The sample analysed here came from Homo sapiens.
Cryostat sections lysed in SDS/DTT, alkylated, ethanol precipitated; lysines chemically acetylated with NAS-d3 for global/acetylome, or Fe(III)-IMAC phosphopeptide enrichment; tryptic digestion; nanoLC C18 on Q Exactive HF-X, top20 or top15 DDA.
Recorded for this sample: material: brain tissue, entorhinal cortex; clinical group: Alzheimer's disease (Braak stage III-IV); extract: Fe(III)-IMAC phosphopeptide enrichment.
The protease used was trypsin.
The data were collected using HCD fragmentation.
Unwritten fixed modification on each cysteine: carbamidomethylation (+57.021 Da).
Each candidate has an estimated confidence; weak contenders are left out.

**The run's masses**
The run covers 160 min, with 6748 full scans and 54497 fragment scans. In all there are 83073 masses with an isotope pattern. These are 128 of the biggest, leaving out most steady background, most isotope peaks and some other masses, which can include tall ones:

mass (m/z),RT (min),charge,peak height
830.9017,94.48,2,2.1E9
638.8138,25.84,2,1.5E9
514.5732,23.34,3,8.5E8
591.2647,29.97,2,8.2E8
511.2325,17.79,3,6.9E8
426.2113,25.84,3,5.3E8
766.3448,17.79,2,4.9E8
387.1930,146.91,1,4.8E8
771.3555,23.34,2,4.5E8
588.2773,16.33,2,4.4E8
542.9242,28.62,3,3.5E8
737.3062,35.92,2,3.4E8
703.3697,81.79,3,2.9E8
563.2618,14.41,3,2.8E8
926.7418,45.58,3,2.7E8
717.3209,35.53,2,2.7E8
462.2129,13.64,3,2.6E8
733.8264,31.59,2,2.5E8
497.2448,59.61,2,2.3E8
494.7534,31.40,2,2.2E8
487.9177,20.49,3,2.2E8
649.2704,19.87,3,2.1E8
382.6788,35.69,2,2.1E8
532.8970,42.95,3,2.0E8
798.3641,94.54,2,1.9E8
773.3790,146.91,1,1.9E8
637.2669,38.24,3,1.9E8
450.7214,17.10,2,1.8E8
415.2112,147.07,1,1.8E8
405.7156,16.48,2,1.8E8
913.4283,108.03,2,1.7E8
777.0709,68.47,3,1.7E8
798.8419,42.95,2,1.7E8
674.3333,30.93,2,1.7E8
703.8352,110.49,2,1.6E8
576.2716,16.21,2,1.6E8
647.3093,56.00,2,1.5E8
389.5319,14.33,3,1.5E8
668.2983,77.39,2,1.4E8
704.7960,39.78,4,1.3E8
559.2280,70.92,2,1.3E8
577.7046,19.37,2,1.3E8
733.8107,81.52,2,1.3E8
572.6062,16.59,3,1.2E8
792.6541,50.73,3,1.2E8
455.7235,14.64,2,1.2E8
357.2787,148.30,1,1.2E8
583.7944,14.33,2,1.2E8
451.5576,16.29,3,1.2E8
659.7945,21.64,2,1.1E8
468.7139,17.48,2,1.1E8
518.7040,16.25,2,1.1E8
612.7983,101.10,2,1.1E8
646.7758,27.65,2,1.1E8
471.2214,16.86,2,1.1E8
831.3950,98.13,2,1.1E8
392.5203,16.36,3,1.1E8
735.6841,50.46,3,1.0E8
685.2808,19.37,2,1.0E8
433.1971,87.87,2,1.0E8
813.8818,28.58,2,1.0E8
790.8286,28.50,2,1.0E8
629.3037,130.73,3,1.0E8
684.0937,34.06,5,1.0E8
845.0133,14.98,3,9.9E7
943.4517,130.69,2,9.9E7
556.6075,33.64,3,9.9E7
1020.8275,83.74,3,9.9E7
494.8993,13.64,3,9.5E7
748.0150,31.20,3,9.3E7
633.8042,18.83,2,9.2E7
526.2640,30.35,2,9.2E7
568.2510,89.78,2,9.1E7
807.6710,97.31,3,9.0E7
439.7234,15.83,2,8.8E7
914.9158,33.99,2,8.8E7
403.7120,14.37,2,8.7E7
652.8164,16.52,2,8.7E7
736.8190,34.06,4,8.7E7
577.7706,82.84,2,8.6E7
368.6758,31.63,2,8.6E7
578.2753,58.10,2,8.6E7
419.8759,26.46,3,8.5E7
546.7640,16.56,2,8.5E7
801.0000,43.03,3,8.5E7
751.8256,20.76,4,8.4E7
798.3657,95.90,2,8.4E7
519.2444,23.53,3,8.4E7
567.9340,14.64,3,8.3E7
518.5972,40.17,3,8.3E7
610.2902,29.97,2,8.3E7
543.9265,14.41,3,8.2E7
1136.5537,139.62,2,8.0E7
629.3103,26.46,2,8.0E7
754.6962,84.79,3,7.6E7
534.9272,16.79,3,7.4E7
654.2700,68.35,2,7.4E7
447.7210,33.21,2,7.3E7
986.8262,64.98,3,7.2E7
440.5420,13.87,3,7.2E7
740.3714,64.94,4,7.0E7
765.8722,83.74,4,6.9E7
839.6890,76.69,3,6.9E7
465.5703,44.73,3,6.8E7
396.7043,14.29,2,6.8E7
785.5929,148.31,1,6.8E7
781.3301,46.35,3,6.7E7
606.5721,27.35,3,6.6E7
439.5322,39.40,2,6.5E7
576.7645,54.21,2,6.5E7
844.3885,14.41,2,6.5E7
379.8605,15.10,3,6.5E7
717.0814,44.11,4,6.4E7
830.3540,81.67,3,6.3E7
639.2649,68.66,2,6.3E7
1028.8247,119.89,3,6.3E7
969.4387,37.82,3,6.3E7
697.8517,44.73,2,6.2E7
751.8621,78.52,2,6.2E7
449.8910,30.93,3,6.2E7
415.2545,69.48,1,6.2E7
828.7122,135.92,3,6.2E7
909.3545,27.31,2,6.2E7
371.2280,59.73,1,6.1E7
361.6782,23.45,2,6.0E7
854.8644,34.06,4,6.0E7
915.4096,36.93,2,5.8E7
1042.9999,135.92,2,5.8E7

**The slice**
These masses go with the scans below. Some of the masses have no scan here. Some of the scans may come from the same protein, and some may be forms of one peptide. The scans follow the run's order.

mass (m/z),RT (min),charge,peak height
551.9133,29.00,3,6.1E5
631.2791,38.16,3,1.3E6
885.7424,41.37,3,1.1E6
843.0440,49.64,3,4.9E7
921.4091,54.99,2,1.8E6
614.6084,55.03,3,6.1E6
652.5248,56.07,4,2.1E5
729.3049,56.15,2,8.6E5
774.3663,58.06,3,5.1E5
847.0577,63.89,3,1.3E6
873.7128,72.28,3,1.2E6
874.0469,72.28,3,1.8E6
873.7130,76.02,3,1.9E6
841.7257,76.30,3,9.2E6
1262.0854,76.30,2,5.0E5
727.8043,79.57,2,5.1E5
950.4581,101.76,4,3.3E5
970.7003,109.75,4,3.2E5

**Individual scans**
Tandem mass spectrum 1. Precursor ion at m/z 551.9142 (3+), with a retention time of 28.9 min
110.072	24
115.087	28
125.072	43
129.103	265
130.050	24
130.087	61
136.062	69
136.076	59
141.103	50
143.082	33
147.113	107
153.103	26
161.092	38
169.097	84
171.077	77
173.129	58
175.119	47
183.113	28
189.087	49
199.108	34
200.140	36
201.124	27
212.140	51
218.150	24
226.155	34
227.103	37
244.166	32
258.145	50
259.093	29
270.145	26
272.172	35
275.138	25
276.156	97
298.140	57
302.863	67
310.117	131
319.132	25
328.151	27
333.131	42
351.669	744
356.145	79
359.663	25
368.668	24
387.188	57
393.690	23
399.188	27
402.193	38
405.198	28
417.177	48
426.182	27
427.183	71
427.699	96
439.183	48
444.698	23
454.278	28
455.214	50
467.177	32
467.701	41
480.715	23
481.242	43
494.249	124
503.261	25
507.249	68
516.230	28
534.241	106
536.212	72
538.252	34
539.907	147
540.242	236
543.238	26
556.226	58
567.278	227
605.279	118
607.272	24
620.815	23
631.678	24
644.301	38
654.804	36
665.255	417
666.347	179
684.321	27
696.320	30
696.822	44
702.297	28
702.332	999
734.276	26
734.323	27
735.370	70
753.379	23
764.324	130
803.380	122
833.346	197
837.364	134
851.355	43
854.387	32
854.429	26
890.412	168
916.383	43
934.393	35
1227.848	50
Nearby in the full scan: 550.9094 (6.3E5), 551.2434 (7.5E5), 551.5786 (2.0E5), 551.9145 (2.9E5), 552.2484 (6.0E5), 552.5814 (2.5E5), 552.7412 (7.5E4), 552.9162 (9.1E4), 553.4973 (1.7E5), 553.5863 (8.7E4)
Assigned peaks: 129.103 y1-H2O, 130.087 y1-NH3, 141.103 internal PA-CO, 147.113 y1, 161.092 internal ST-CO, 169.097 internal PA, 171.077 internal ST-H2O, 189.087 internal ST, 199.108 internal TP, 212.140 b2-H3PO4, 227.103 internal PE, 258.145 y2-H2O, 259.093 internal EE, 270.145 internal TPA, 276.156 y2, 298.140 internal PAE, 310.117 b2, 333.131 b5^2+, 351.669 y6^2+, 356.145 internal PEE, 387.188 y3-H2O, 399.188 internal TPAE, 402.193 y7^2+, 405.198 y3, 417.177 b7-H2O^2+, 426.182 b7^2+, 427.183 internal PAEE, 455.214 internal PEEV, 467.701 b8-H2O^2+, 516.230 y4-H2O, 534.241 y4, 536.212 b4, 556.226 internal PAEEE, 567.278 b5-H3PO4, 605.279 y5, 665.255 b5, 666.347 b6-H3PO4, 684.321 y6-H2O, 702.332 y6, 753.379 b7-H3PO4, 764.324 b6, 803.380 y7, 833.346 b7-H2O, 851.355 b7, 854.429 b8-H3PO4, 890.412 y8, 934.393 b8-H2O
Peptide: KT(ph)PEEVSTPAEEEK
Confidence: 99%
Other candidates: none
Source protein: Ankyrin-2 (ANK2, Q01484)

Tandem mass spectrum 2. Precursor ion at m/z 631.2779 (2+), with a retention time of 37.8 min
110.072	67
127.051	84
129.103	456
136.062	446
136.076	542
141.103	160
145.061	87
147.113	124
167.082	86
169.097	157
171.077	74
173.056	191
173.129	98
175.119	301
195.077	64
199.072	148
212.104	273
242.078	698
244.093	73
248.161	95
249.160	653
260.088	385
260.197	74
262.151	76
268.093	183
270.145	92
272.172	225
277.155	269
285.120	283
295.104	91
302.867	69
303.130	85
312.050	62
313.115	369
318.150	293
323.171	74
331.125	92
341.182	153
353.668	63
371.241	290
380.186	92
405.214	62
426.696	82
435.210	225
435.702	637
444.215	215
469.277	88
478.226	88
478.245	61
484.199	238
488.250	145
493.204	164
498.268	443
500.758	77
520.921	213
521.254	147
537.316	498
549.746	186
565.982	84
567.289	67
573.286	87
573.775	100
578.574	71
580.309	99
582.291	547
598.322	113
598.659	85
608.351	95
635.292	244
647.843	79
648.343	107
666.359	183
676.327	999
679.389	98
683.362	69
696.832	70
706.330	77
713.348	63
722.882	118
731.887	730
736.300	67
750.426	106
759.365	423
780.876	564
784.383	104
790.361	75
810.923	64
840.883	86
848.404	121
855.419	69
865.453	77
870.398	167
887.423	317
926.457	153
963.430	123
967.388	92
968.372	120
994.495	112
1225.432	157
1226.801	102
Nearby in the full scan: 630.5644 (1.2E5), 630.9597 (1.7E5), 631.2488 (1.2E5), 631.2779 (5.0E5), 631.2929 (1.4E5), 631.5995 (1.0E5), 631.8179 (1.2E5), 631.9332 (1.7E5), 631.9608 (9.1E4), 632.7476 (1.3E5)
Assigned peaks: 136.076 imm(Y), 175.119 y1, 249.160 a2, 277.155 b2, 380.186 y7-H3PO4^2+, 405.214 b3, 444.215 y8-H3PO4^2+, 478.226 y4, 484.199 y8-H2O^2+, 488.250 b4-H3PO4, 493.204 y8^2+, 500.758 y9-H3PO4^2+, 549.746 y9^2+, 582.291 parent-H3PO4^2+, 676.327 y6, 759.365 y7-H3PO4, 887.423 y8-H3PO4, 967.388 y8-H2O, 968.372 y8-NH3
Peptide: YLQT(ph)PTSSER
Confidence: 99%
Other candidates: none
Source protein: Ankyrin-2 (ANK2, Q01484)

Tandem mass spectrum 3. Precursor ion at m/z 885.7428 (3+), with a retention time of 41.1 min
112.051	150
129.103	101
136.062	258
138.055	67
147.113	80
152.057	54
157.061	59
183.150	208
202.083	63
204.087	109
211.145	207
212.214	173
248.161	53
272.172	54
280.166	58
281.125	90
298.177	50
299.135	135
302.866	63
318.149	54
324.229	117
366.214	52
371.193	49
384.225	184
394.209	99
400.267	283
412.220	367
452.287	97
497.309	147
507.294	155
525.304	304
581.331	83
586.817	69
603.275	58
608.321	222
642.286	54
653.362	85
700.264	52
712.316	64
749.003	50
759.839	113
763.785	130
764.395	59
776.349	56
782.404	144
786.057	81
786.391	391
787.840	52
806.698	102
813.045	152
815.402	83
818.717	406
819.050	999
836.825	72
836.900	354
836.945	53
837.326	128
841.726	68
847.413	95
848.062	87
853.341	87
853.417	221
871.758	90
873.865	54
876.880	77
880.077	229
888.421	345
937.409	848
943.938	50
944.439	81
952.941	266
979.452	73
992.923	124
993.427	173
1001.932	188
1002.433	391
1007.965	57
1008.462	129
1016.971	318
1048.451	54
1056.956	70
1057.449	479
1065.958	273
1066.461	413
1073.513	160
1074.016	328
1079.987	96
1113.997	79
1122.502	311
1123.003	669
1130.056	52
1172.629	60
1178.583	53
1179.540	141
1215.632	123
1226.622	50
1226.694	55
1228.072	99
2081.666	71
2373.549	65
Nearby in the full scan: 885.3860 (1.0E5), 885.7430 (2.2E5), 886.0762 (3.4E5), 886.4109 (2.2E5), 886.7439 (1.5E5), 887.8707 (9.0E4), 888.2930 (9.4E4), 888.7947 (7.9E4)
Assigned peaks: 129.103 y1-H2O, 147.113 y1, 202.083 b3, 280.166 internal SPI-H2O, 281.125 b4-H2O, 298.177 internal SPI, 299.135 b4, 324.229 internal PII, 371.193 internal IQE, 384.225 a5, 394.209 b5-H2O, 400.267 y3, 412.220 b5, 452.287 internal PIIQ, 497.309 a6, 507.294 b6-H2O, 525.304 b6, 581.331 internal PIIQE, 603.275 y9^2+, 653.362 b7, 759.839 y12^2+, 764.395 b8-H2O, 782.404 b8, 818.717 y20^3+, 819.050 y20^3+ iso1, 888.421 y15-H3PO4^2+, 937.409 y15^2+, 952.941 y16-H3PO4^2+, 992.923 y16-H2O^2+, 993.427 y16-H2O^2+ iso1, 1001.932 y16^2+, 1002.433 y16^2+ iso1, 1016.971 y17-H3PO4^2+, 1056.956 y17-H2O^2+, 1057.449 y17-NH3^2+, 1065.958 y17^2+, 1066.461 y17^2+ iso1, 1073.513 y18-H3PO4^2+, 1074.016 y18-H3PO4^2+ iso1, 1113.997 y18-NH3^2+, 1122.502 y18^2+, 1123.003 y18^2+ iso1, 1130.056 y19-H3PO4^2+, 1178.583 y20-H3PO4^2+
Peptide: GGSPIIQEPEEPSEHREESS(ph)PRK
Confidence: 75%
Other candidates: GGSPIIQEPEEPSEHREES(ph)SPRK (prob. 10%)
The site of the modification is ambiguous.
Source protein: Ankyrin-2 (ANK2, Q01484)

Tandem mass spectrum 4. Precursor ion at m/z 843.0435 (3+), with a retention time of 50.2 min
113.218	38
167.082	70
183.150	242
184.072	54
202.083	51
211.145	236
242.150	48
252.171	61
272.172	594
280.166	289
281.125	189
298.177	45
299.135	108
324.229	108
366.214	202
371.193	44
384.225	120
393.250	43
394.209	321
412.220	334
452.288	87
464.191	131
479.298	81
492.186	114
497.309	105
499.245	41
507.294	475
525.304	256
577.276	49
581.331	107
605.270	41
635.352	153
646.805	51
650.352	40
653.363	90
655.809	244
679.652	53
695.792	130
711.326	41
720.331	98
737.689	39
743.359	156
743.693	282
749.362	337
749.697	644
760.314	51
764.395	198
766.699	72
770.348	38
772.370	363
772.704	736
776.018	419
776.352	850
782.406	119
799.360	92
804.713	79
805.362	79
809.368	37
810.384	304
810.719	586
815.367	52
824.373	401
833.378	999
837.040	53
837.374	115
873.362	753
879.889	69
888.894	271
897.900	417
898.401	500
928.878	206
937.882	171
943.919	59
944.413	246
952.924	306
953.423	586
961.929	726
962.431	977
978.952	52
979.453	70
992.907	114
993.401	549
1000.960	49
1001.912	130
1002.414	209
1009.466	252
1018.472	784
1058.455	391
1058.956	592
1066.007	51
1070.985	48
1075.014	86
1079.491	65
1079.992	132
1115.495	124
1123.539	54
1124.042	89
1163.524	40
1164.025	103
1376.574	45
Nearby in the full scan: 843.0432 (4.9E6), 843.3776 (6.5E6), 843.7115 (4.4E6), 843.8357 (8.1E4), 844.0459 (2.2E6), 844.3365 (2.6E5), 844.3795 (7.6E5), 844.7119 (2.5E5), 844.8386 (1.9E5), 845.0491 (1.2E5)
Assigned peaks: 184.072 b3-H2O, 202.083 b3, 272.172 y2, 280.166 internal SPI-H2O, 281.125 b4-H2O, 298.177 internal SPI, 299.135 b4, 324.229 internal PII, 371.193 internal IQE, 384.225 a5, 394.209 b5-H2O, 412.220 b5, 452.288 internal PIIQ, 497.309 a6, 499.245 y8^2+, 507.294 b6-H2O, 525.304 b6, 581.331 internal PIIQE, 635.352 b7-H2O, 646.805 y11-H3PO4^2+, 653.363 b7, 695.792 y11^2+, 711.326 y12-H3PO4^2+, 760.314 y12^2+, 764.395 b8-H2O, 776.018 y19^3+, 776.352 y19^3+ iso1, 782.406 b8, 810.384 parent-H3PO4^3+, 810.719 parent-H3PO4^3+ iso1, 824.373 y14-H3PO4^2+, 837.040 parent-H2O^3+, 837.374 parent-NH3^3+, 873.362 y14^2+, 888.894 y15-H3PO4^2+, 928.878 y15-H2O^2+, 937.882 y15^2+, 952.924 y16-H3PO4^2+, 953.423 y16-H3PO4^2+ iso1, 992.907 y16-H2O^2+, 993.401 y16-NH3^2+, 1001.912 y16^2+, 1002.414 y16^2+ iso1, 1009.466 y17-H3PO4^2+, 1058.455 y17^2+, 1058.956 y17^2+ iso1, 1066.007 y18-H3PO4^2+, 1079.491 b20-H3PO4^2+, 1079.992 b20-H3PO4^2+ iso1, 1163.524 y19^2+, 1164.025 y19^2+ iso1
Peptide: GGSPIIQEPEEPS(ph)EHREESSPR
Confidence: 70%
Other candidates: GGSPIIQEPEEPSEHREESS(ph)PR (prob. 15%)
The site of the modification is ambiguous.
Source protein: Ankyrin-2 (ANK2, Q01484)

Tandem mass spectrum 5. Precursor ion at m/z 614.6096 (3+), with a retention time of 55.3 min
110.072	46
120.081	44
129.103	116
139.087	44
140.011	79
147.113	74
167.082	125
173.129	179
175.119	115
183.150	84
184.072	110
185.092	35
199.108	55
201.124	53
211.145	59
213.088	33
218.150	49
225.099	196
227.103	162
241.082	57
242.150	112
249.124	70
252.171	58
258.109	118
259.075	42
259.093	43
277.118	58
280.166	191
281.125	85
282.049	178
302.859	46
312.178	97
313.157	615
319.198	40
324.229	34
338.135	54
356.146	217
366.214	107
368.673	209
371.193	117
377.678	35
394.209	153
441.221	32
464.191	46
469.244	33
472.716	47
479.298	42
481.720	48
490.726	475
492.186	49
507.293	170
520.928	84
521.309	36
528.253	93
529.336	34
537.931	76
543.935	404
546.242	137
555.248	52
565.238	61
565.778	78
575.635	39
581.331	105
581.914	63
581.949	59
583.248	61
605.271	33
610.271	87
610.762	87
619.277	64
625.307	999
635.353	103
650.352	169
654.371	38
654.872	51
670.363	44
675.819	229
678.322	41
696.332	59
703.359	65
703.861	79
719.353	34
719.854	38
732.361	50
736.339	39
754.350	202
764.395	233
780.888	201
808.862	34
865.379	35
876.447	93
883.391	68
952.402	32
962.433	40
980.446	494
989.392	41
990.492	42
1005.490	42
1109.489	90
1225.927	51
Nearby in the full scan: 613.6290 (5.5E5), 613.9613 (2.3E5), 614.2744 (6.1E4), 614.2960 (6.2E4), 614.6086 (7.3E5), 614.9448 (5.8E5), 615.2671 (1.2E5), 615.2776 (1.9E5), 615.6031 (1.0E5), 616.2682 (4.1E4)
Assigned peaks: 110.072 imm(H), 167.082 internal PS-H2O, 175.119 y1, 183.150 internal PI-CO, 184.072 b3-H3PO4, 185.092 internal PS, 199.108 internal EP-CO, 211.145 internal PI, 227.103 internal EP, 241.082 internal EE-H2O, 242.150 internal IQ, 258.109 internal QE, 259.093 internal EE, 281.125 b4-H3PO4, 282.049 b3, 312.178 y2, 313.157 y5^2+, 324.229 internal PII, 338.135 internal EPE-H2O, 356.146 internal EPE, 368.673 y6-H2O^2+, 371.193 internal IQE, 377.678 y6^2+, 394.209 b5-H3PO4, 441.221 y3, 464.191 a5, 481.720 y8-H2O^2+, 490.726 y8^2+, 492.186 b5, 507.293 b6-H3PO4, 520.928 y13^3+, 528.253 y4, 546.242 y9-H2O^2+, 555.248 y9^2+, 581.331 internal PIIQE, 581.949 parent-H3PO4^3+, 605.271 b6, 610.271 y10-H2O^2+, 610.762 y10-NH3^2+, 619.277 y10^2+, 625.307 y5, 635.353 b7-H3PO4, 675.819 y11^2+, 732.361 y12^2+, 736.339 y6-H2O, 754.350 y6, 764.395 b8-H3PO4, 780.888 y13^2+, 865.379 y7-H2O, 883.391 y7, 962.433 y8-H2O, 980.446 y8, 990.492 b10-H3PO4, 1109.489 y9
Peptide: GGS(ph)PIIQEPEEPSEHR
Confidence: 99%
Other candidates: none
Source protein: Ankyrin-2 (ANK2, Q01484)

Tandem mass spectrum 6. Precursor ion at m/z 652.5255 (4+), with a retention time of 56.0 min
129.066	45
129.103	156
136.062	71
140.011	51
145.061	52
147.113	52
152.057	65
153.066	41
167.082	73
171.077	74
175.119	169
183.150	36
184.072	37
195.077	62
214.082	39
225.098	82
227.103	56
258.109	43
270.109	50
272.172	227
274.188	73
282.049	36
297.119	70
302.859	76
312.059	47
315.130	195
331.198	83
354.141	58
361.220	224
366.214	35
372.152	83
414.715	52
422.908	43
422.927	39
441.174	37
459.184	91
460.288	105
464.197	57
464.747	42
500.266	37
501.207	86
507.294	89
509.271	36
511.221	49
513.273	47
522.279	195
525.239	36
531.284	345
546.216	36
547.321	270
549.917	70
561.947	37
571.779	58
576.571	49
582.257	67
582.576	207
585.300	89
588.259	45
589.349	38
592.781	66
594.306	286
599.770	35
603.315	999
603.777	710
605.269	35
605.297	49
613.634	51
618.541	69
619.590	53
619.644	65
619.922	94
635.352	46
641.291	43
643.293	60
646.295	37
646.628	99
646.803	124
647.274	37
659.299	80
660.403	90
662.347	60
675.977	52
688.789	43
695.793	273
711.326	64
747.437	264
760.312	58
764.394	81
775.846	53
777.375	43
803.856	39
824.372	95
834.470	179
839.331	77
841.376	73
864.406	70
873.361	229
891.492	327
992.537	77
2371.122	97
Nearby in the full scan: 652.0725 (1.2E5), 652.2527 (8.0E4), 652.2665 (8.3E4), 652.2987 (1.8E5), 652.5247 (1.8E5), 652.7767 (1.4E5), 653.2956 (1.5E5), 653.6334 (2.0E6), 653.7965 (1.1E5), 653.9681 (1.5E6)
Against scan 5, this peptide measures about 765.27 Da heavier. Recurring here: scan 5's b3, b6 and y1. Shifted by that mass, divided by the ion's charge: that scan's y5^2+ to 695.793 (y11^2+ here), y6^2+ to 760.312 (y12^2+ here), y8^2+ to 873.361 (y14^2+ here).
Assigned peaks: 175.119 y1, 184.072 b3-H3PO4, 272.172 y2, 282.049 b3, 464.197 y11^3+, 507.294 b6-H3PO4, 582.576 y14^3+, 605.269 b6, 635.352 b7-H3PO4, 646.803 y11-H3PO4^2+, 695.793 y11^2+, 711.326 y12-H3PO4^2+, 760.312 y12^2+, 764.394 b8-H3PO4, 775.846 y13-H3PO4^2+, 824.372 y14-H3PO4^2+, 873.361 y14^2+
Peptide: GGS(ph)PIIQEPEEPSEHREESS(ph)PR
Confidence: 55%
Other candidates: GGS(ph)PIIQEPEEPSEHREES(ph)SPR (prob. 20%); GGS(ph)PIIQEPEEPS(ph)EHREESSPR (prob. 15%)
The site of the modification is ambiguous.
Source protein: Ankyrin-2 (ANK2, Q01484)

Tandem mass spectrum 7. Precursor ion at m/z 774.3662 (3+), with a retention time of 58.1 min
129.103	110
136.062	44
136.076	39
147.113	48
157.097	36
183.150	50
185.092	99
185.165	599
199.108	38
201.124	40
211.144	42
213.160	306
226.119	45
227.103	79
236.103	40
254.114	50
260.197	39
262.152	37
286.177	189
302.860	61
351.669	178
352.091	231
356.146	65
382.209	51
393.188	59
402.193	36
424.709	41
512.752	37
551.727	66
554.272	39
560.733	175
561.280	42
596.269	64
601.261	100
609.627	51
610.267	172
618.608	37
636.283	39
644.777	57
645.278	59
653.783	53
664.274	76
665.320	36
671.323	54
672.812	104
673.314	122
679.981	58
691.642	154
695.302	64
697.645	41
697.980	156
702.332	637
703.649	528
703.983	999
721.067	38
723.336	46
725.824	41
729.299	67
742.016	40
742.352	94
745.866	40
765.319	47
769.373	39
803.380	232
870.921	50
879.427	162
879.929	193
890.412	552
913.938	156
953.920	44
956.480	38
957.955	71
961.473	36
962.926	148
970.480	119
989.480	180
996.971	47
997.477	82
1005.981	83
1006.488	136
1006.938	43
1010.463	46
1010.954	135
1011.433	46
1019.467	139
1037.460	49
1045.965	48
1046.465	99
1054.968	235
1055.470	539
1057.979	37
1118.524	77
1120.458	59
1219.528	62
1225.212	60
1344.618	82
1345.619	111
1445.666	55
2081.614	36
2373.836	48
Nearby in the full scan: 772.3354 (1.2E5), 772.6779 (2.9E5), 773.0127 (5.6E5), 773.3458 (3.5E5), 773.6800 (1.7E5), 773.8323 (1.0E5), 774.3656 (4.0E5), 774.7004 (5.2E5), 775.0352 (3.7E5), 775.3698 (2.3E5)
Against scan 1, this peptide measures about 667.36 Da heavier. Recurring here: scan 1's y1, y6, y6^2+, y7, y7^2+ and y8.
Assigned peaks: 129.103 y1-H2O, 147.113 y1, 185.165 a2, 213.160 b2, 351.669 y6^2+, 352.091 internal PSS(ph), 356.146 internal PEE, 393.188 y7-H2O^2+, 402.193 y7^2+, 664.274 internal PSS(ph)PSK, 672.812 y12^2+, 673.314 y12^2+ iso1, 702.332 y6, 703.649 y19^3+, 703.983 y19^3+ iso1, 723.336 y13^2+, 803.380 y7, 870.921 y16-NH3^2+, 879.427 y16^2+, 879.929 y16^2+ iso1, 890.412 y8, 913.938 y17-H3PO4^2+, 953.920 y17-H2O^2+, 962.926 y17^2+, 989.480 y9, 1005.981 y19-H3PO4^2+, 1006.488 y19-H3PO4^2+ iso1, 1045.965 y19-H2O^2+, 1046.465 y19-NH3^2+, 1054.968 y19^2+, 1055.470 y19^2+ iso1, 1118.524 y10, 1344.618 y12, 1345.619 y12 iso1, 1445.666 y13
Peptide: IVPSS(ph)PSKTPEEVSTPAEEEK
Confidence: 98%
Other candidates: none
Source protein: Ankyrin-2 (ANK2, Q01484)

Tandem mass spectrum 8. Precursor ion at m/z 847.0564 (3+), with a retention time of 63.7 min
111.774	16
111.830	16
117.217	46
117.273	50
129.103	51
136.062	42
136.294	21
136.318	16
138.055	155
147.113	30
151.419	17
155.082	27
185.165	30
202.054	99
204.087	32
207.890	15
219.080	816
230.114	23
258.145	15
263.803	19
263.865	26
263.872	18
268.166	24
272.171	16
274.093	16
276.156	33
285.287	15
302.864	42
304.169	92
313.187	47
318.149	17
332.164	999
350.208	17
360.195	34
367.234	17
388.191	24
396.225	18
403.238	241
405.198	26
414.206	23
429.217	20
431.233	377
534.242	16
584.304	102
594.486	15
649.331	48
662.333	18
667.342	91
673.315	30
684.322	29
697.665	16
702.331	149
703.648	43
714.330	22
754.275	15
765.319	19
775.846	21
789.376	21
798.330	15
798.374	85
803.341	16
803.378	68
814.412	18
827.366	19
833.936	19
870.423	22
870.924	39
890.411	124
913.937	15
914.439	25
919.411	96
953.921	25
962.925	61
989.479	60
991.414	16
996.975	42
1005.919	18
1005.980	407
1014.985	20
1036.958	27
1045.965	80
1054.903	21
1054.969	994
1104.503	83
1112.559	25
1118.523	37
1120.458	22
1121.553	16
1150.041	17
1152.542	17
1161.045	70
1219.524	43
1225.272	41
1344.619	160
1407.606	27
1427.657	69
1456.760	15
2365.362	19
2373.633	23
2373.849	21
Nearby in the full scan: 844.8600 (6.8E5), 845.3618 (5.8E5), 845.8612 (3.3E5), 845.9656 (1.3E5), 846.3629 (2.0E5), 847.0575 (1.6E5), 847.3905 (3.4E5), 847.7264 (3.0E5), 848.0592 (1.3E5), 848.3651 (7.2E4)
Against scan 7, the neutral mass is about 218.07 Da heavier. The peaks in common include that scan's y6, y7, y8, y9, y10, y12, y17^2+ and y19^2+. Moved by the same mass: that scan's b2 to 431.233 (b4 here).
Assigned peaks: 129.103 y1-H2O, 147.113 y1, 155.082 b2-CH4SO, 219.080 b2, 258.145 y2-H2O, 268.166 b3-CH4SO, 276.156 y2, 304.169 a3, 313.187 internal PSK, 332.164 b3, 360.195 internal M(ox)IV, 367.234 b4-CH4SO, 403.238 a4, 405.198 y3, 431.233 b4, 534.242 y4, 584.304 internal PSSPSK, 662.333 b13-H3PO4^2+, 684.322 y6-H2O, 702.331 y6, 714.330 y13-H3PO4^2+, 775.846 b14^2+, 803.378 y7, 827.366 y14^2+, 870.423 b17-H3PO4^2+, 870.924 b17-H3PO4^2+ iso1, 890.411 y8, 913.937 y17-H3PO4^2+, 914.439 y17-H3PO4^2+ iso1, 953.921 y17-H2O^2+, 962.925 y17^2+, 989.479 y9, 1005.980 y19-H3PO4^2+, 1045.965 y19-H2O^2+, 1054.969 y19^2+, 1104.503 y20^2+, 1118.523 y10, 1152.542 y21-NH3^2+, 1161.045 y21^2+, 1344.619 y12, 1427.657 y13-H3PO4
Peptide: AM(ox)IVPSSPSKT(ph)PEEVSTPAEEEK
Confidence: 99%
Other candidates: none
Source protein: Ankyrin-2 (ANK2, Q01484)

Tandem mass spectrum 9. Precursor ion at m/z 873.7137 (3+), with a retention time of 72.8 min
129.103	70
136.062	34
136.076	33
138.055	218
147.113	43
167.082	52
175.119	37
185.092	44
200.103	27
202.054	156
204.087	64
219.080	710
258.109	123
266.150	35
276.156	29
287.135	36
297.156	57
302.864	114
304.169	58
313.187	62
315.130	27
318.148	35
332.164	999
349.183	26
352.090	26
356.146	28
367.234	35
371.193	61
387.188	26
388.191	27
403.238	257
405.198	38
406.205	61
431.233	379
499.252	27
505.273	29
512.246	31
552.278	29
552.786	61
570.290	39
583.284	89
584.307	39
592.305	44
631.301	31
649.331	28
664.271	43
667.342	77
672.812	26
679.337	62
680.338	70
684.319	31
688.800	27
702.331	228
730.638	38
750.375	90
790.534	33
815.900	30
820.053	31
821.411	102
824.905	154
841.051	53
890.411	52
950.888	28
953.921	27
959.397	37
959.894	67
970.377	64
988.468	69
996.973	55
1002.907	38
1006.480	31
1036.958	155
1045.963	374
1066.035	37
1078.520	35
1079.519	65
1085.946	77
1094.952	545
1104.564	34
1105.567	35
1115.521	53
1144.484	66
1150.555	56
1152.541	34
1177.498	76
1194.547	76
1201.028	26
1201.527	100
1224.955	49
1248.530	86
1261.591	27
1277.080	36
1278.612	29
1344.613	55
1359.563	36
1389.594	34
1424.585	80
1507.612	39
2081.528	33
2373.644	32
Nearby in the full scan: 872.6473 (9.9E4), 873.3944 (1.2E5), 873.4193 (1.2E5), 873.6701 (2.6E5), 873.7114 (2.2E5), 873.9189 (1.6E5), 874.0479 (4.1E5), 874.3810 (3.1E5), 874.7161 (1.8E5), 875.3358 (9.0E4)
Assigned peaks: 129.103 y1-H2O, 147.113 y1, 167.082 internal PS-H2O, 185.092 internal PS, 219.080 b2, 276.156 y2, 304.169 a3, 313.187 internal PSK, 332.164 b3, 356.146 internal PEE, 367.234 b4-CH4SO, 371.193 internal VPSS, 387.188 y3-H2O, 403.238 a4, 405.198 y3, 431.233 b4, 499.252 b10-NH3^2+, 584.307 internal PSSPSK, 664.271 y11^2+, 684.319 y6-H2O, 702.331 y6, 841.051 parent-H3PO4^3+, 950.888 b17-NH3^2+, 953.921 y17-H3PO4^2+, 959.397 b17^2+, 959.894 b17^2+ iso1, 970.377 y8, 1002.907 y17^2+, 1045.963 y19-H3PO4^2+, 1085.946 y19-H2O^2+, 1094.952 y19^2+, 1144.484 y20^2+, 1201.028 y21^2+, 1424.585 y12, 1507.612 y13-H3PO4
Peptide: AM(ox)IVPSSPSKT(ph)PEEVS(ph)TPAEEEK
Confidence: 25%
Other candidates: AM(ox)IVPSSPSKT(ph)PEEVST(ph)PAEEEK (prob. 15%); AM(ox)IVPSS(ph)PSKT(ph)PEEVSTPAEEEK (prob. 15%); AM(ox)IVPSS(ph)PSKTPEEVS(ph)TPAEEEK (prob. 10%); something unlisted (prob. 35%)
The site of the modification is ambiguous.
Source protein: Ankyrin-2 (ANK2, Q01484), if the peptide is right

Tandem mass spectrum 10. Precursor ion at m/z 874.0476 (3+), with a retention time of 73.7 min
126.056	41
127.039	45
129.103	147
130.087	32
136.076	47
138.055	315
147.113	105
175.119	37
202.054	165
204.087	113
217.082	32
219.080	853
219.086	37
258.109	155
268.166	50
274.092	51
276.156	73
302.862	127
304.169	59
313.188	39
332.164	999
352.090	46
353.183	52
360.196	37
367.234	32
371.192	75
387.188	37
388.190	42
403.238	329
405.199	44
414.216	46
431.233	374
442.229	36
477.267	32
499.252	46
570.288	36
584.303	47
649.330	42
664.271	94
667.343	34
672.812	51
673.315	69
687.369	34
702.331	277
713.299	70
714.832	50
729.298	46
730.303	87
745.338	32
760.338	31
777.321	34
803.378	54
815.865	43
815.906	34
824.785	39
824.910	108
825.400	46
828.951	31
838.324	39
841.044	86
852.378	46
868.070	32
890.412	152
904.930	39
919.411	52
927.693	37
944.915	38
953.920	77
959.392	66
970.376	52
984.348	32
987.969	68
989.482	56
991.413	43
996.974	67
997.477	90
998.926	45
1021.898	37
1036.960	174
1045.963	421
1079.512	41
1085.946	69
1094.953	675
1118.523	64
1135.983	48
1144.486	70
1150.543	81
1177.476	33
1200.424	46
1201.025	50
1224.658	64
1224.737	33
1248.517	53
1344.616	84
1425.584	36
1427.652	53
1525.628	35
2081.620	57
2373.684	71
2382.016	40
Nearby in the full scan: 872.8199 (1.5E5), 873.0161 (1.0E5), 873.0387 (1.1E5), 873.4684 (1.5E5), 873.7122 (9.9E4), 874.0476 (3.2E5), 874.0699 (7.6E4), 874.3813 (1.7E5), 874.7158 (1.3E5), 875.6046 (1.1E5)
Assigned peaks: 129.103 y1-H2O, 130.087 y1-NH3, 147.113 y1, 219.080 b2, 268.166 b3-CH4SO, 276.156 y2, 304.169 a3, 313.188 internal PSK, 332.164 b3, 352.090 internal PSS(ph), 360.196 internal M(ox)IV, 367.234 b4-CH4SO, 387.188 y3-H2O, 403.238 a4, 405.199 y3, 431.233 b4, 664.271 internal PSS(ph)PSK, 672.812 y12^2+, 673.315 y12^2+ iso1, 702.331 y6, 803.378 y7, 852.378 parent-CH4SO^3+, 890.412 y8, 919.411 y16^2+, 953.920 y17-H3PO4^2+, 989.482 y9, 998.926 b18-H2O^2+, 1045.963 y19-H3PO4^2+, 1085.946 y19-H2O^2+, 1094.953 y19^2+, 1118.523 y10, 1135.983 y20-NH3^2+, 1144.486 y20^2+, 1201.025 y21^2+, 1344.616 y12, 1427.652 y13-H3PO4, 1525.628 y13
Peptide: AM(ox)IVPSS(ph)PSKT(ph)PEEVSTPAEEEK isolated at M+1
Confidence: 85%
Other candidates: AM(ox)IVPSSPS(ph)KT(ph)PEEVSTPAEEEK isolated at M+1 (prob. 10%)
The site of the modification is ambiguous.
Source protein: Ankyrin-2 (ANK2, Q01484)

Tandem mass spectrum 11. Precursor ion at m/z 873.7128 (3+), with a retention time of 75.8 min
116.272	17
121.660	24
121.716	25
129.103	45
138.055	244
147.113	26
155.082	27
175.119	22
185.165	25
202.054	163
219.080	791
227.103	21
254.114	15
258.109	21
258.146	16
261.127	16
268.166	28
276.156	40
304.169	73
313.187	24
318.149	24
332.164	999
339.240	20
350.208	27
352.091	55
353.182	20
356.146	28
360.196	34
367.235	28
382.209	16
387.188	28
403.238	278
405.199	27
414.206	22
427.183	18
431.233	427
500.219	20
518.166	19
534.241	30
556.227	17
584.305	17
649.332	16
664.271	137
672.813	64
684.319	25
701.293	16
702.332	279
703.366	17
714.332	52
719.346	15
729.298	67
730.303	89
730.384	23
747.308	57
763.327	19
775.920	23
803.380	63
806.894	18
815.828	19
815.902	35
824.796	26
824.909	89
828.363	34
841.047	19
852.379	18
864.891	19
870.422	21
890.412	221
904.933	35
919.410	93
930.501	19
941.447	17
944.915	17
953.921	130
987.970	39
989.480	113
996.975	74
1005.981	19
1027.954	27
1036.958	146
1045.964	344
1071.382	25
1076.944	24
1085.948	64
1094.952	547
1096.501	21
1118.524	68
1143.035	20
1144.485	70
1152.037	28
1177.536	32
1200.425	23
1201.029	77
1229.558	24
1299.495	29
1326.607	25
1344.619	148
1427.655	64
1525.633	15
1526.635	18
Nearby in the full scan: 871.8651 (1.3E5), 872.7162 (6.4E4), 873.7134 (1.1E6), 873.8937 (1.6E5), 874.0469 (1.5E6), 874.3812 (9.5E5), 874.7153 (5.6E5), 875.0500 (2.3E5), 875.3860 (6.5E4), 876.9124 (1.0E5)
Compared with scan 8, the neutral mass is about 79.97 Da heavier. Shared peaks include that scan's y3, y4, y6, y7, y8, y9, y10 and y12. Moved by the same mass, divided by the ion's charge: scan 8's b14^2+ to 815.828, y19^2+ to 1094.952, y20^2+ to 1144.485, y21^2+ to 1201.029.
Assigned peaks: 129.103 y1-H2O, 147.113 y1, 155.082 b2-CH4SO, 219.080 b2, 227.103 internal PE, 258.146 y2-H2O, 261.127 internal M(ox)I, 268.166 b3-CH4SO, 276.156 y2, 304.169 a3, 313.187 internal PSK, 332.164 b3, 352.091 internal PSS(ph), 356.146 internal PEE, 360.196 internal M(ox)IV, 367.235 b4-CH4SO, 387.188 y3-H2O, 403.238 a4, 405.199 y3, 427.183 internal PAEE, 431.233 b4, 534.241 y4, 556.227 internal PAEEE, 664.271 internal PSS(ph)PSK, 672.813 y12^2+, 684.319 y6-H2O, 702.332 y6, 714.332 y13-H3PO4^2+, 763.327 y13^2+, 803.380 y7, 815.828 b14^2+, 841.047 parent-H3PO4^3+, 852.379 parent-CH4SO^3+, 870.422 y16-H3PO4^2+, 890.412 y8, 919.410 y16^2+, 953.921 y17-H3PO4^2+, 989.480 y9, 1045.964 y19-H3PO4^2+, 1085.948 y19-H2O^2+, 1094.952 y19^2+, 1118.524 y10, 1144.485 y20^2+, 1152.037 y21-H3PO4^2+, 1177.536 b11-H3PO4, 1201.029 y21^2+, 1229.558 y11-H2O, 1326.607 y12-H2O, 1344.619 y12, 1427.655 y13-H3PO4, 1525.633 y13, 1526.635 y13 iso1
Peptide: AM(ox)IVPSS(ph)PSKT(ph)PEEVSTPAEEEK
Confidence: 98%
Other candidates: none
Source protein: Ankyrin-2 (ANK2, Q01484)

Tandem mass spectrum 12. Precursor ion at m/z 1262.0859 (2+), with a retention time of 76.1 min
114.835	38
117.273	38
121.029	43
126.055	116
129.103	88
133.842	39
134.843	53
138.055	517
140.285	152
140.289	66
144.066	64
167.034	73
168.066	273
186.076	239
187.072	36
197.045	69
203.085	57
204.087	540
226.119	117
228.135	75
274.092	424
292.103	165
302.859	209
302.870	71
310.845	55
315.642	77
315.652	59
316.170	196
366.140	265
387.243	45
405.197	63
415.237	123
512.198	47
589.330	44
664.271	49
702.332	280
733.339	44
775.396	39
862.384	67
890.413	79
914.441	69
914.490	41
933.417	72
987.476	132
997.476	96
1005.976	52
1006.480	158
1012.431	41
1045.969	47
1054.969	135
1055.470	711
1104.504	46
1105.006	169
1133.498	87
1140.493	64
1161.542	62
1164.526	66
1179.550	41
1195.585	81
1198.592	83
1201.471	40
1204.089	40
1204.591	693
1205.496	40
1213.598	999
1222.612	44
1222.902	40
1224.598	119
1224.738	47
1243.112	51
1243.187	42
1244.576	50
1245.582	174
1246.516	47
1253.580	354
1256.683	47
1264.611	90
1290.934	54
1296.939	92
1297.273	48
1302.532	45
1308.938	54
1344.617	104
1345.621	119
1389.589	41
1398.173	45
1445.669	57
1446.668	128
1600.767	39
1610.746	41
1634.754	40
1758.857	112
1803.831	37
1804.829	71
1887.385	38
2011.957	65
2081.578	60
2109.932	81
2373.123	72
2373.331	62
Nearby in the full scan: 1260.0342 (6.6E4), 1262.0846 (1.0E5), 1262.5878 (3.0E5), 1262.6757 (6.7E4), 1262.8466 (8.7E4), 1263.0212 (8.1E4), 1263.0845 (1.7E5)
Assigned peaks: 129.103 y1-H2O, 203.085 b2, 316.170 b3, 387.243 a4, 405.197 y3, 415.237 b4, 702.332 y6, 890.413 y8, 1005.976 y19-H3PO4^2+, 1045.969 y19-H2O^2+, 1054.969 y19^2+, 1104.504 y20^2+, 1161.542 b11-H2O, 1179.550 b11, 1253.580 parent-NH3^2+, 1344.617 y12, 1345.621 y12 iso1, 1445.669 y13, 1803.831 b17-H2O, 1804.829 b17-H2O iso1
Peptide: AMIVPSSPS(ph)KTPEEVSTPAEEEK
Confidence: 30%
Other candidates: AMIVPS(ph)SPSKTPEEVSTPAEEEK (prob. 30%); AMIVPSS(ph)PSKTPEEVSTPAEEEK (prob. 20%); AMIVPSSPSKT(ph)PEEVSTPAEEEK (prob. 10%)
The site of the modification is ambiguous.
Source protein: Ankyrin-2 (ANK2, Q01484)

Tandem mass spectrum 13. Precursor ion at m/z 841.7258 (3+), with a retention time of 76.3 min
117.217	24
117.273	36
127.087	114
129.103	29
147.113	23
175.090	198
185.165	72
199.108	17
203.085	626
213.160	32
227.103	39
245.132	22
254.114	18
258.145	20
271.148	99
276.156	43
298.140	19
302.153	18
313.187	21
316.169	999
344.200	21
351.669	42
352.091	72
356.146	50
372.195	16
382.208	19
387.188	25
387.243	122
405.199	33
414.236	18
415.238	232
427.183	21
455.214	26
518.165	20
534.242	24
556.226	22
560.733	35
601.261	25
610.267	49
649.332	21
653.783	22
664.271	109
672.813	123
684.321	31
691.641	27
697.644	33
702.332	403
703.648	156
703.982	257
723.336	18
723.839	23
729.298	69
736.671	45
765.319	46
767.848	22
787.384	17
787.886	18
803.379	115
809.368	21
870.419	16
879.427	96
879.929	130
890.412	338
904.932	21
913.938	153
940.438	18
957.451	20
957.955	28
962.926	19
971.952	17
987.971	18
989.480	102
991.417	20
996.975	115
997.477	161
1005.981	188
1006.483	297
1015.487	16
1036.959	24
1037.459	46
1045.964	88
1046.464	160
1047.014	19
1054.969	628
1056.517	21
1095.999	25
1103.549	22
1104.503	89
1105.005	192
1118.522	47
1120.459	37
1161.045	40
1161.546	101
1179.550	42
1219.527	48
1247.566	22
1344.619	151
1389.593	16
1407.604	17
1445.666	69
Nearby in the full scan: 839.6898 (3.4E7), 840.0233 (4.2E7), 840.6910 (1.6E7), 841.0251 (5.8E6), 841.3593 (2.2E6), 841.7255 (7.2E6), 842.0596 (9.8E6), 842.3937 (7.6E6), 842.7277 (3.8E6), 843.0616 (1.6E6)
Against scan 8, the neutral mass is about 15.99 Da lighter. Recurring here: scan 8's y8, y9, y10, y12, y17^2+, y19^2+, y20^2+ and y21^2+. Shifted by that mass, divided by the ion's charge: that scan's b2 to 203.085, b3 to 316.169, b4 to 415.238, b14^2+ to 767.848.
Assigned peaks: 129.103 y1-H2O, 147.113 y1, 175.090 a2, 185.165 internal IV-CO, 199.108 internal TP, 203.085 b2, 213.160 internal IV, 227.103 internal PE, 245.132 internal MI, 258.145 y2-H2O, 276.156 y2, 298.140 internal PAE, 313.187 internal PSK, 316.169 b3, 344.200 internal MIV, 351.669 y6^2+, 352.091 internal PSS(ph), 356.146 internal PEE, 387.188 y3-H2O, 387.243 a4, 405.199 y3, 414.236 internal PSKT, 415.238 b4, 427.183 internal PAEE, 455.214 internal PEEV, 534.242 y4, 556.226 internal PAEEE, 664.271 internal PSS(ph)PSK, 672.813 y12^2+, 684.321 y6-H2O, 702.332 y6, 723.336 y13^2+, 723.839 y13^2+ iso1, 736.671 y20^3+, 767.848 b14^2+, 787.384 y14^2+, 787.886 y14^2+ iso1, 803.379 y7, 870.419 y16-H2O^2+, 879.427 y16^2+, 879.929 y16^2+ iso1, 890.412 y8, 913.938 y17-H3PO4^2+, 957.451 y18-H3PO4^2+, 957.955 y18-H3PO4^2+ iso1, 962.926 y17^2+, 989.480 y9, 1005.981 y19-H3PO4^2+, 1006.483 y19-H3PO4^2+ iso1, 1045.964 y19-H2O^2+, 1046.464 y19-NH3^2+, 1054.969 y19^2+, 1095.999 y20-NH3^2+, 1104.503 y20^2+, 1105.005 y20^2+ iso1, 1118.522 y10, 1161.045 y21^2+, 1161.546 b11-H2O, 1179.550 b11, 1247.566 y11, 1344.619 y12, 1445.666 y13
Peptide: AMIVPSS(ph)PSKTPEEVSTPAEEEK
Confidence: 95%
Other candidates: none
Source protein: Ankyrin-2 (ANK2, Q01484)

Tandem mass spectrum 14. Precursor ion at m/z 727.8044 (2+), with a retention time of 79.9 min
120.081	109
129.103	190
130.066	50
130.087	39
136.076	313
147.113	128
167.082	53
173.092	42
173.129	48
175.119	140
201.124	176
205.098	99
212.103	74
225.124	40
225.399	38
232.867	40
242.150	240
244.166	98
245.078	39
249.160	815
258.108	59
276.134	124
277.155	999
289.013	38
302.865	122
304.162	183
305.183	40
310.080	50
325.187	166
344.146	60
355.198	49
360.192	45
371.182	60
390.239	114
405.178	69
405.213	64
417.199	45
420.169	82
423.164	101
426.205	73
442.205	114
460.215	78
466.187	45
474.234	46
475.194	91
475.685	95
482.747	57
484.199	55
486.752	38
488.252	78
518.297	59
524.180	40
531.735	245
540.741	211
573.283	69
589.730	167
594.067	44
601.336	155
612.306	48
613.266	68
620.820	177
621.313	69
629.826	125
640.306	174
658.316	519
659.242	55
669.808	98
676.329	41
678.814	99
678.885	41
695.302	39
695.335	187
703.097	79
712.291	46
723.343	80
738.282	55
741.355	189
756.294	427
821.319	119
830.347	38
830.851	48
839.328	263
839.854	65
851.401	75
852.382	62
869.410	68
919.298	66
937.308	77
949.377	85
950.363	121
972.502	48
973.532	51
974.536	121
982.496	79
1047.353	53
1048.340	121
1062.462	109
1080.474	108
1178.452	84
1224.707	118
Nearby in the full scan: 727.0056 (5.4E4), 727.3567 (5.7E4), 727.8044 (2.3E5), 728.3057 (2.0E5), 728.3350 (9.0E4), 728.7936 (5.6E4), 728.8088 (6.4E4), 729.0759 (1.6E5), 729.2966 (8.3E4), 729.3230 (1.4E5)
Assigned peaks: 136.076 imm(Y), 175.119 y1, 242.150 internal LQ, 249.160 a2, 277.155 b2, 304.162 y2, 310.080 internal QT(ph), 390.239 b3, 405.213 internal YLQ, 420.169 y7-H3PO4^2+, 423.164 internal LQT(ph), 460.215 y4-H3PO4, 484.199 y8-H3PO4^2+, 518.297 b4, 524.180 y8-H2O^2+, 540.741 y9-H3PO4^2+, 589.730 y9^2+, 601.336 b5-H3PO4, 658.316 y6-H3PO4, 659.242 y5, 678.814 parent-H3PO4^2+, 738.282 y6-H2O, 756.294 y6, 839.328 y7-H3PO4, 919.298 y7-H2O, 937.308 y7, 1047.353 y8-H2O, 1048.340 y8-NH3, 1080.474 y9-H3PO4, 1178.452 y9
Peptide: LYLQT(ph)PTSS(ph)ER
Confidence: 70%
Other candidates: LYLQT(ph)PTS(ph)SER (prob. 30%)
The site of the modification is ambiguous.
Source protein: Ankyrin-2 (ANK2, Q01484)

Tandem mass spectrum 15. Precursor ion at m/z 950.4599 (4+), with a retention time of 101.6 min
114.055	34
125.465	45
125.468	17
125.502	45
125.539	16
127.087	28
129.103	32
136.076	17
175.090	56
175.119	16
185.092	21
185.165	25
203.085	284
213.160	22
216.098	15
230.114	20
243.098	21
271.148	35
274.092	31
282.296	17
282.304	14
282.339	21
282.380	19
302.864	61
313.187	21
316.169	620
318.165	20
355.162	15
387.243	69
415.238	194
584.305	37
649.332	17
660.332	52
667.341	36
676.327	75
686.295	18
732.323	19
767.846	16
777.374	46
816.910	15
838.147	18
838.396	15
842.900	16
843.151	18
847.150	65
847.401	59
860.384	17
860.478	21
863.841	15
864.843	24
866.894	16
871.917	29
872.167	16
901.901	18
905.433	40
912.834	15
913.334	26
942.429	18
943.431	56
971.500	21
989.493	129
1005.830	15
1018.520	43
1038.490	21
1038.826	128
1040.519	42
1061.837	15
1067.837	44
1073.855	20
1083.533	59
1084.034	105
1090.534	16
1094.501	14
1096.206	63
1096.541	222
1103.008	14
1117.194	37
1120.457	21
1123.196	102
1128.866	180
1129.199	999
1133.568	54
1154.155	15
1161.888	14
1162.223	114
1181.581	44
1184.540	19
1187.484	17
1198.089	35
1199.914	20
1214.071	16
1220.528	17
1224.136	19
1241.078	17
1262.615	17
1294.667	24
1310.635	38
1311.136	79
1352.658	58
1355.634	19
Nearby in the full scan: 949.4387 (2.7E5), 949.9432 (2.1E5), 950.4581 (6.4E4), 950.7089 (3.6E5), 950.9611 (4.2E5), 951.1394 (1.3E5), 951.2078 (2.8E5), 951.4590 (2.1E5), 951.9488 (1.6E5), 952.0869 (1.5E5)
Assigned peaks: 136.076 imm(Y), 175.090 a2, 175.119 y1, 203.085 b2, 313.187 internal PSK, 316.169 b3, 387.243 a4, 415.238 b4, 676.327 y6, 767.846 b14^2+, 777.374 y7, 905.433 y8, 989.493 y17^2+, 1018.520 y9, 1083.533 y19^2+, 1084.034 y19^2+ iso1, 1128.866 y30^3+, 1161.888 y31^3+, 1181.581 y10, 1294.667 y11, 1310.635 y23^2+, 1311.136 y23^2+ iso1, 1352.658 y24-NH3^2+
Peptide: AMIVPSS(ph)PSKTPEEVSTPAEEEKLYLQTPTSSER
Confidence: 50%
Other candidates: AMIVPSSPSKT(ph)PEEVSTPAEEEKLYLQTPTSSER (prob. 20%); AMIVPS(ph)SPSKTPEEVSTPAEEEKLYLQTPTSSER (prob. 10%); AMIVPSSPS(ph)KTPEEVSTPAEEEKLYLQTPTSSER (prob. 10%)
The site of the modification is ambiguous.
Source protein: Ankyrin-2 (ANK2, Q01484)

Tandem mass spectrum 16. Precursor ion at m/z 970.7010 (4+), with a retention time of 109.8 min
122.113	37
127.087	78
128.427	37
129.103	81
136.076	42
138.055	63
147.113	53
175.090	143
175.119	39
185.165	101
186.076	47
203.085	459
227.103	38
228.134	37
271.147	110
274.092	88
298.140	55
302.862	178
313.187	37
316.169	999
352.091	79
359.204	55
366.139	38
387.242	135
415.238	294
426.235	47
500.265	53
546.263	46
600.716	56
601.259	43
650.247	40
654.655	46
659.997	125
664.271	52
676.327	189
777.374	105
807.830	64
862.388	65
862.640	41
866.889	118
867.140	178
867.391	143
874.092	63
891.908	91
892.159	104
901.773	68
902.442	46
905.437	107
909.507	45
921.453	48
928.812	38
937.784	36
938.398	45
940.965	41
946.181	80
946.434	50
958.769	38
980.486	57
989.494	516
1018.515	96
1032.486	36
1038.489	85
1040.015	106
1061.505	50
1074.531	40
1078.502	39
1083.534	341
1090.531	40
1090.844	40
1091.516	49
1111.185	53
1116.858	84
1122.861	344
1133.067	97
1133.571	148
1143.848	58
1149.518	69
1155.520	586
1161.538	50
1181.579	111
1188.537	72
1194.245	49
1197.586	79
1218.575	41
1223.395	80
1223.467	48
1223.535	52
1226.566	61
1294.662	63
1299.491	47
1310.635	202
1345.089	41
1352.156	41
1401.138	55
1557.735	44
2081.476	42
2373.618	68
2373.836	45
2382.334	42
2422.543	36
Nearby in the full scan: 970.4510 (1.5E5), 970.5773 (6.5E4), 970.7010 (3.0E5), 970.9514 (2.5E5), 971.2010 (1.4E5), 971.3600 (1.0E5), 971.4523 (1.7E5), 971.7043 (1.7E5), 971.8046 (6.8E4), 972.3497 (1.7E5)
Assigned peaks: 136.076 imm(Y), 175.090 a2, 175.119 y1, 203.085 b2, 227.103 internal PE, 298.140 internal PAE, 313.187 internal PSK, 316.169 b3, 352.091 internal PSS(ph), 387.242 a4, 415.238 b4, 659.997 y17^3+, 664.271 internal PSS(ph)PSK, 676.327 y6, 777.374 y7, 807.830 b14^2+, 874.092 y23^3+, 905.437 y8, 940.965 y16^2+, 980.486 y17-H2O^2+, 989.494 y17^2+, 1018.515 y9, 1038.489 y27^3+, 1040.015 y18^2+, 1074.531 y19-H2O^2+, 1078.502 b10, 1083.534 y19^2+, 1133.067 y20^2+, 1133.571 y20^2+ iso1, 1155.520 y30^3+, 1161.538 b11-H3PO4, 1181.579 y10, 1188.537 y31^3+, 1197.586 y21^2+, 1294.662 y11, 1310.635 y23^2+, 1352.156 y24-H3PO4^2+, 1401.138 y24^2+
Peptide: AMIVPSS(ph)PSKT(ph)PEEVSTPAEEEKLYLQTPTSSER isolated at M+1
Confidence: 70%
Other candidates: AMIVPS(ph)SPSKT(ph)PEEVSTPAEEEKLYLQTPTSSER isolated at M+1 (prob. 15%); AMIVPSSPS(ph)KT(ph)PEEVSTPAEEEKLYLQTPTSSER isolated at M+1 (prob. 5%)
The site of the modification is ambiguous.
Source protein: Ankyrin-2 (ANK2, Q01484)

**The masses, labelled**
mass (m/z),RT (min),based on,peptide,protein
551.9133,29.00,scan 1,KT(ph)PEEVSTPAEEEK,ANK2
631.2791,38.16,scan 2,YLQT(ph)PTSSER,ANK2
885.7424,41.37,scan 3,GGSPIIQEPEEPSEHREESS(ph)PRK (site uncertain),ANK2
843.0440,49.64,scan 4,GGSPIIQEPEEPS(ph)EHREESSPR (site uncertain),ANK2
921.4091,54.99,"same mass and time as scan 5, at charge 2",GGS(ph)PIIQEPEEPSEHR,ANK2
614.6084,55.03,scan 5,GGS(ph)PIIQEPEEPSEHR,ANK2
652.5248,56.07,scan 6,GGS(ph)PIIQEPEEPSEHREESS(ph)PR (site uncertain),ANK2
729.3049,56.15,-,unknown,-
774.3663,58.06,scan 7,IVPSS(ph)PSKTPEEVSTPAEEEK,ANK2
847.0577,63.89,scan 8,AM(ox)IVPSSPSKT(ph)PEEVSTPAEEEK,ANK2
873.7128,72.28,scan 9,AM(ox)IVPSSPSKT(ph)PEEVS(ph)TPAEEEK (only a guess),"ANK2, if the peptide is right"
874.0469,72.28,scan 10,AM(ox)IVPSS(ph)PSKT(ph)PEEVSTPAEEEK isolated at M+1 (site uncertain),ANK2
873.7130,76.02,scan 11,AM(ox)IVPSS(ph)PSKT(ph)PEEVSTPAEEEK,ANK2
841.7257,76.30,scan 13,AMIVPSS(ph)PSKTPEEVSTPAEEEK,ANK2
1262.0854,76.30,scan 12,AMIVPSSPS(ph)KTPEEVSTPAEEEK (site uncertain),ANK2
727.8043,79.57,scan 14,LYLQT(ph)PTSS(ph)ER (site uncertain),ANK2
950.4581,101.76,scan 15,AMIVPSS(ph)PSKTPEEVSTPAEEEKLYLQTPTSSER (site uncertain),ANK2
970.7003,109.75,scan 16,AMIVPSS(ph)PSKT(ph)PEEVSTPAEEEKLYLQTPTSSER isolated at M+1 (site uncertain),ANK2

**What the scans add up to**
- Scans 1, 2, 3, 4, 5, 6, 7, 8, 10, 11, 12, 13, 14, 15 and 16: 9 peptides of Ankyrin-2 (ANK2, Q01484). These scans cover residues 3787-3843 of its 3957 residues. Scan 9 may belong here too.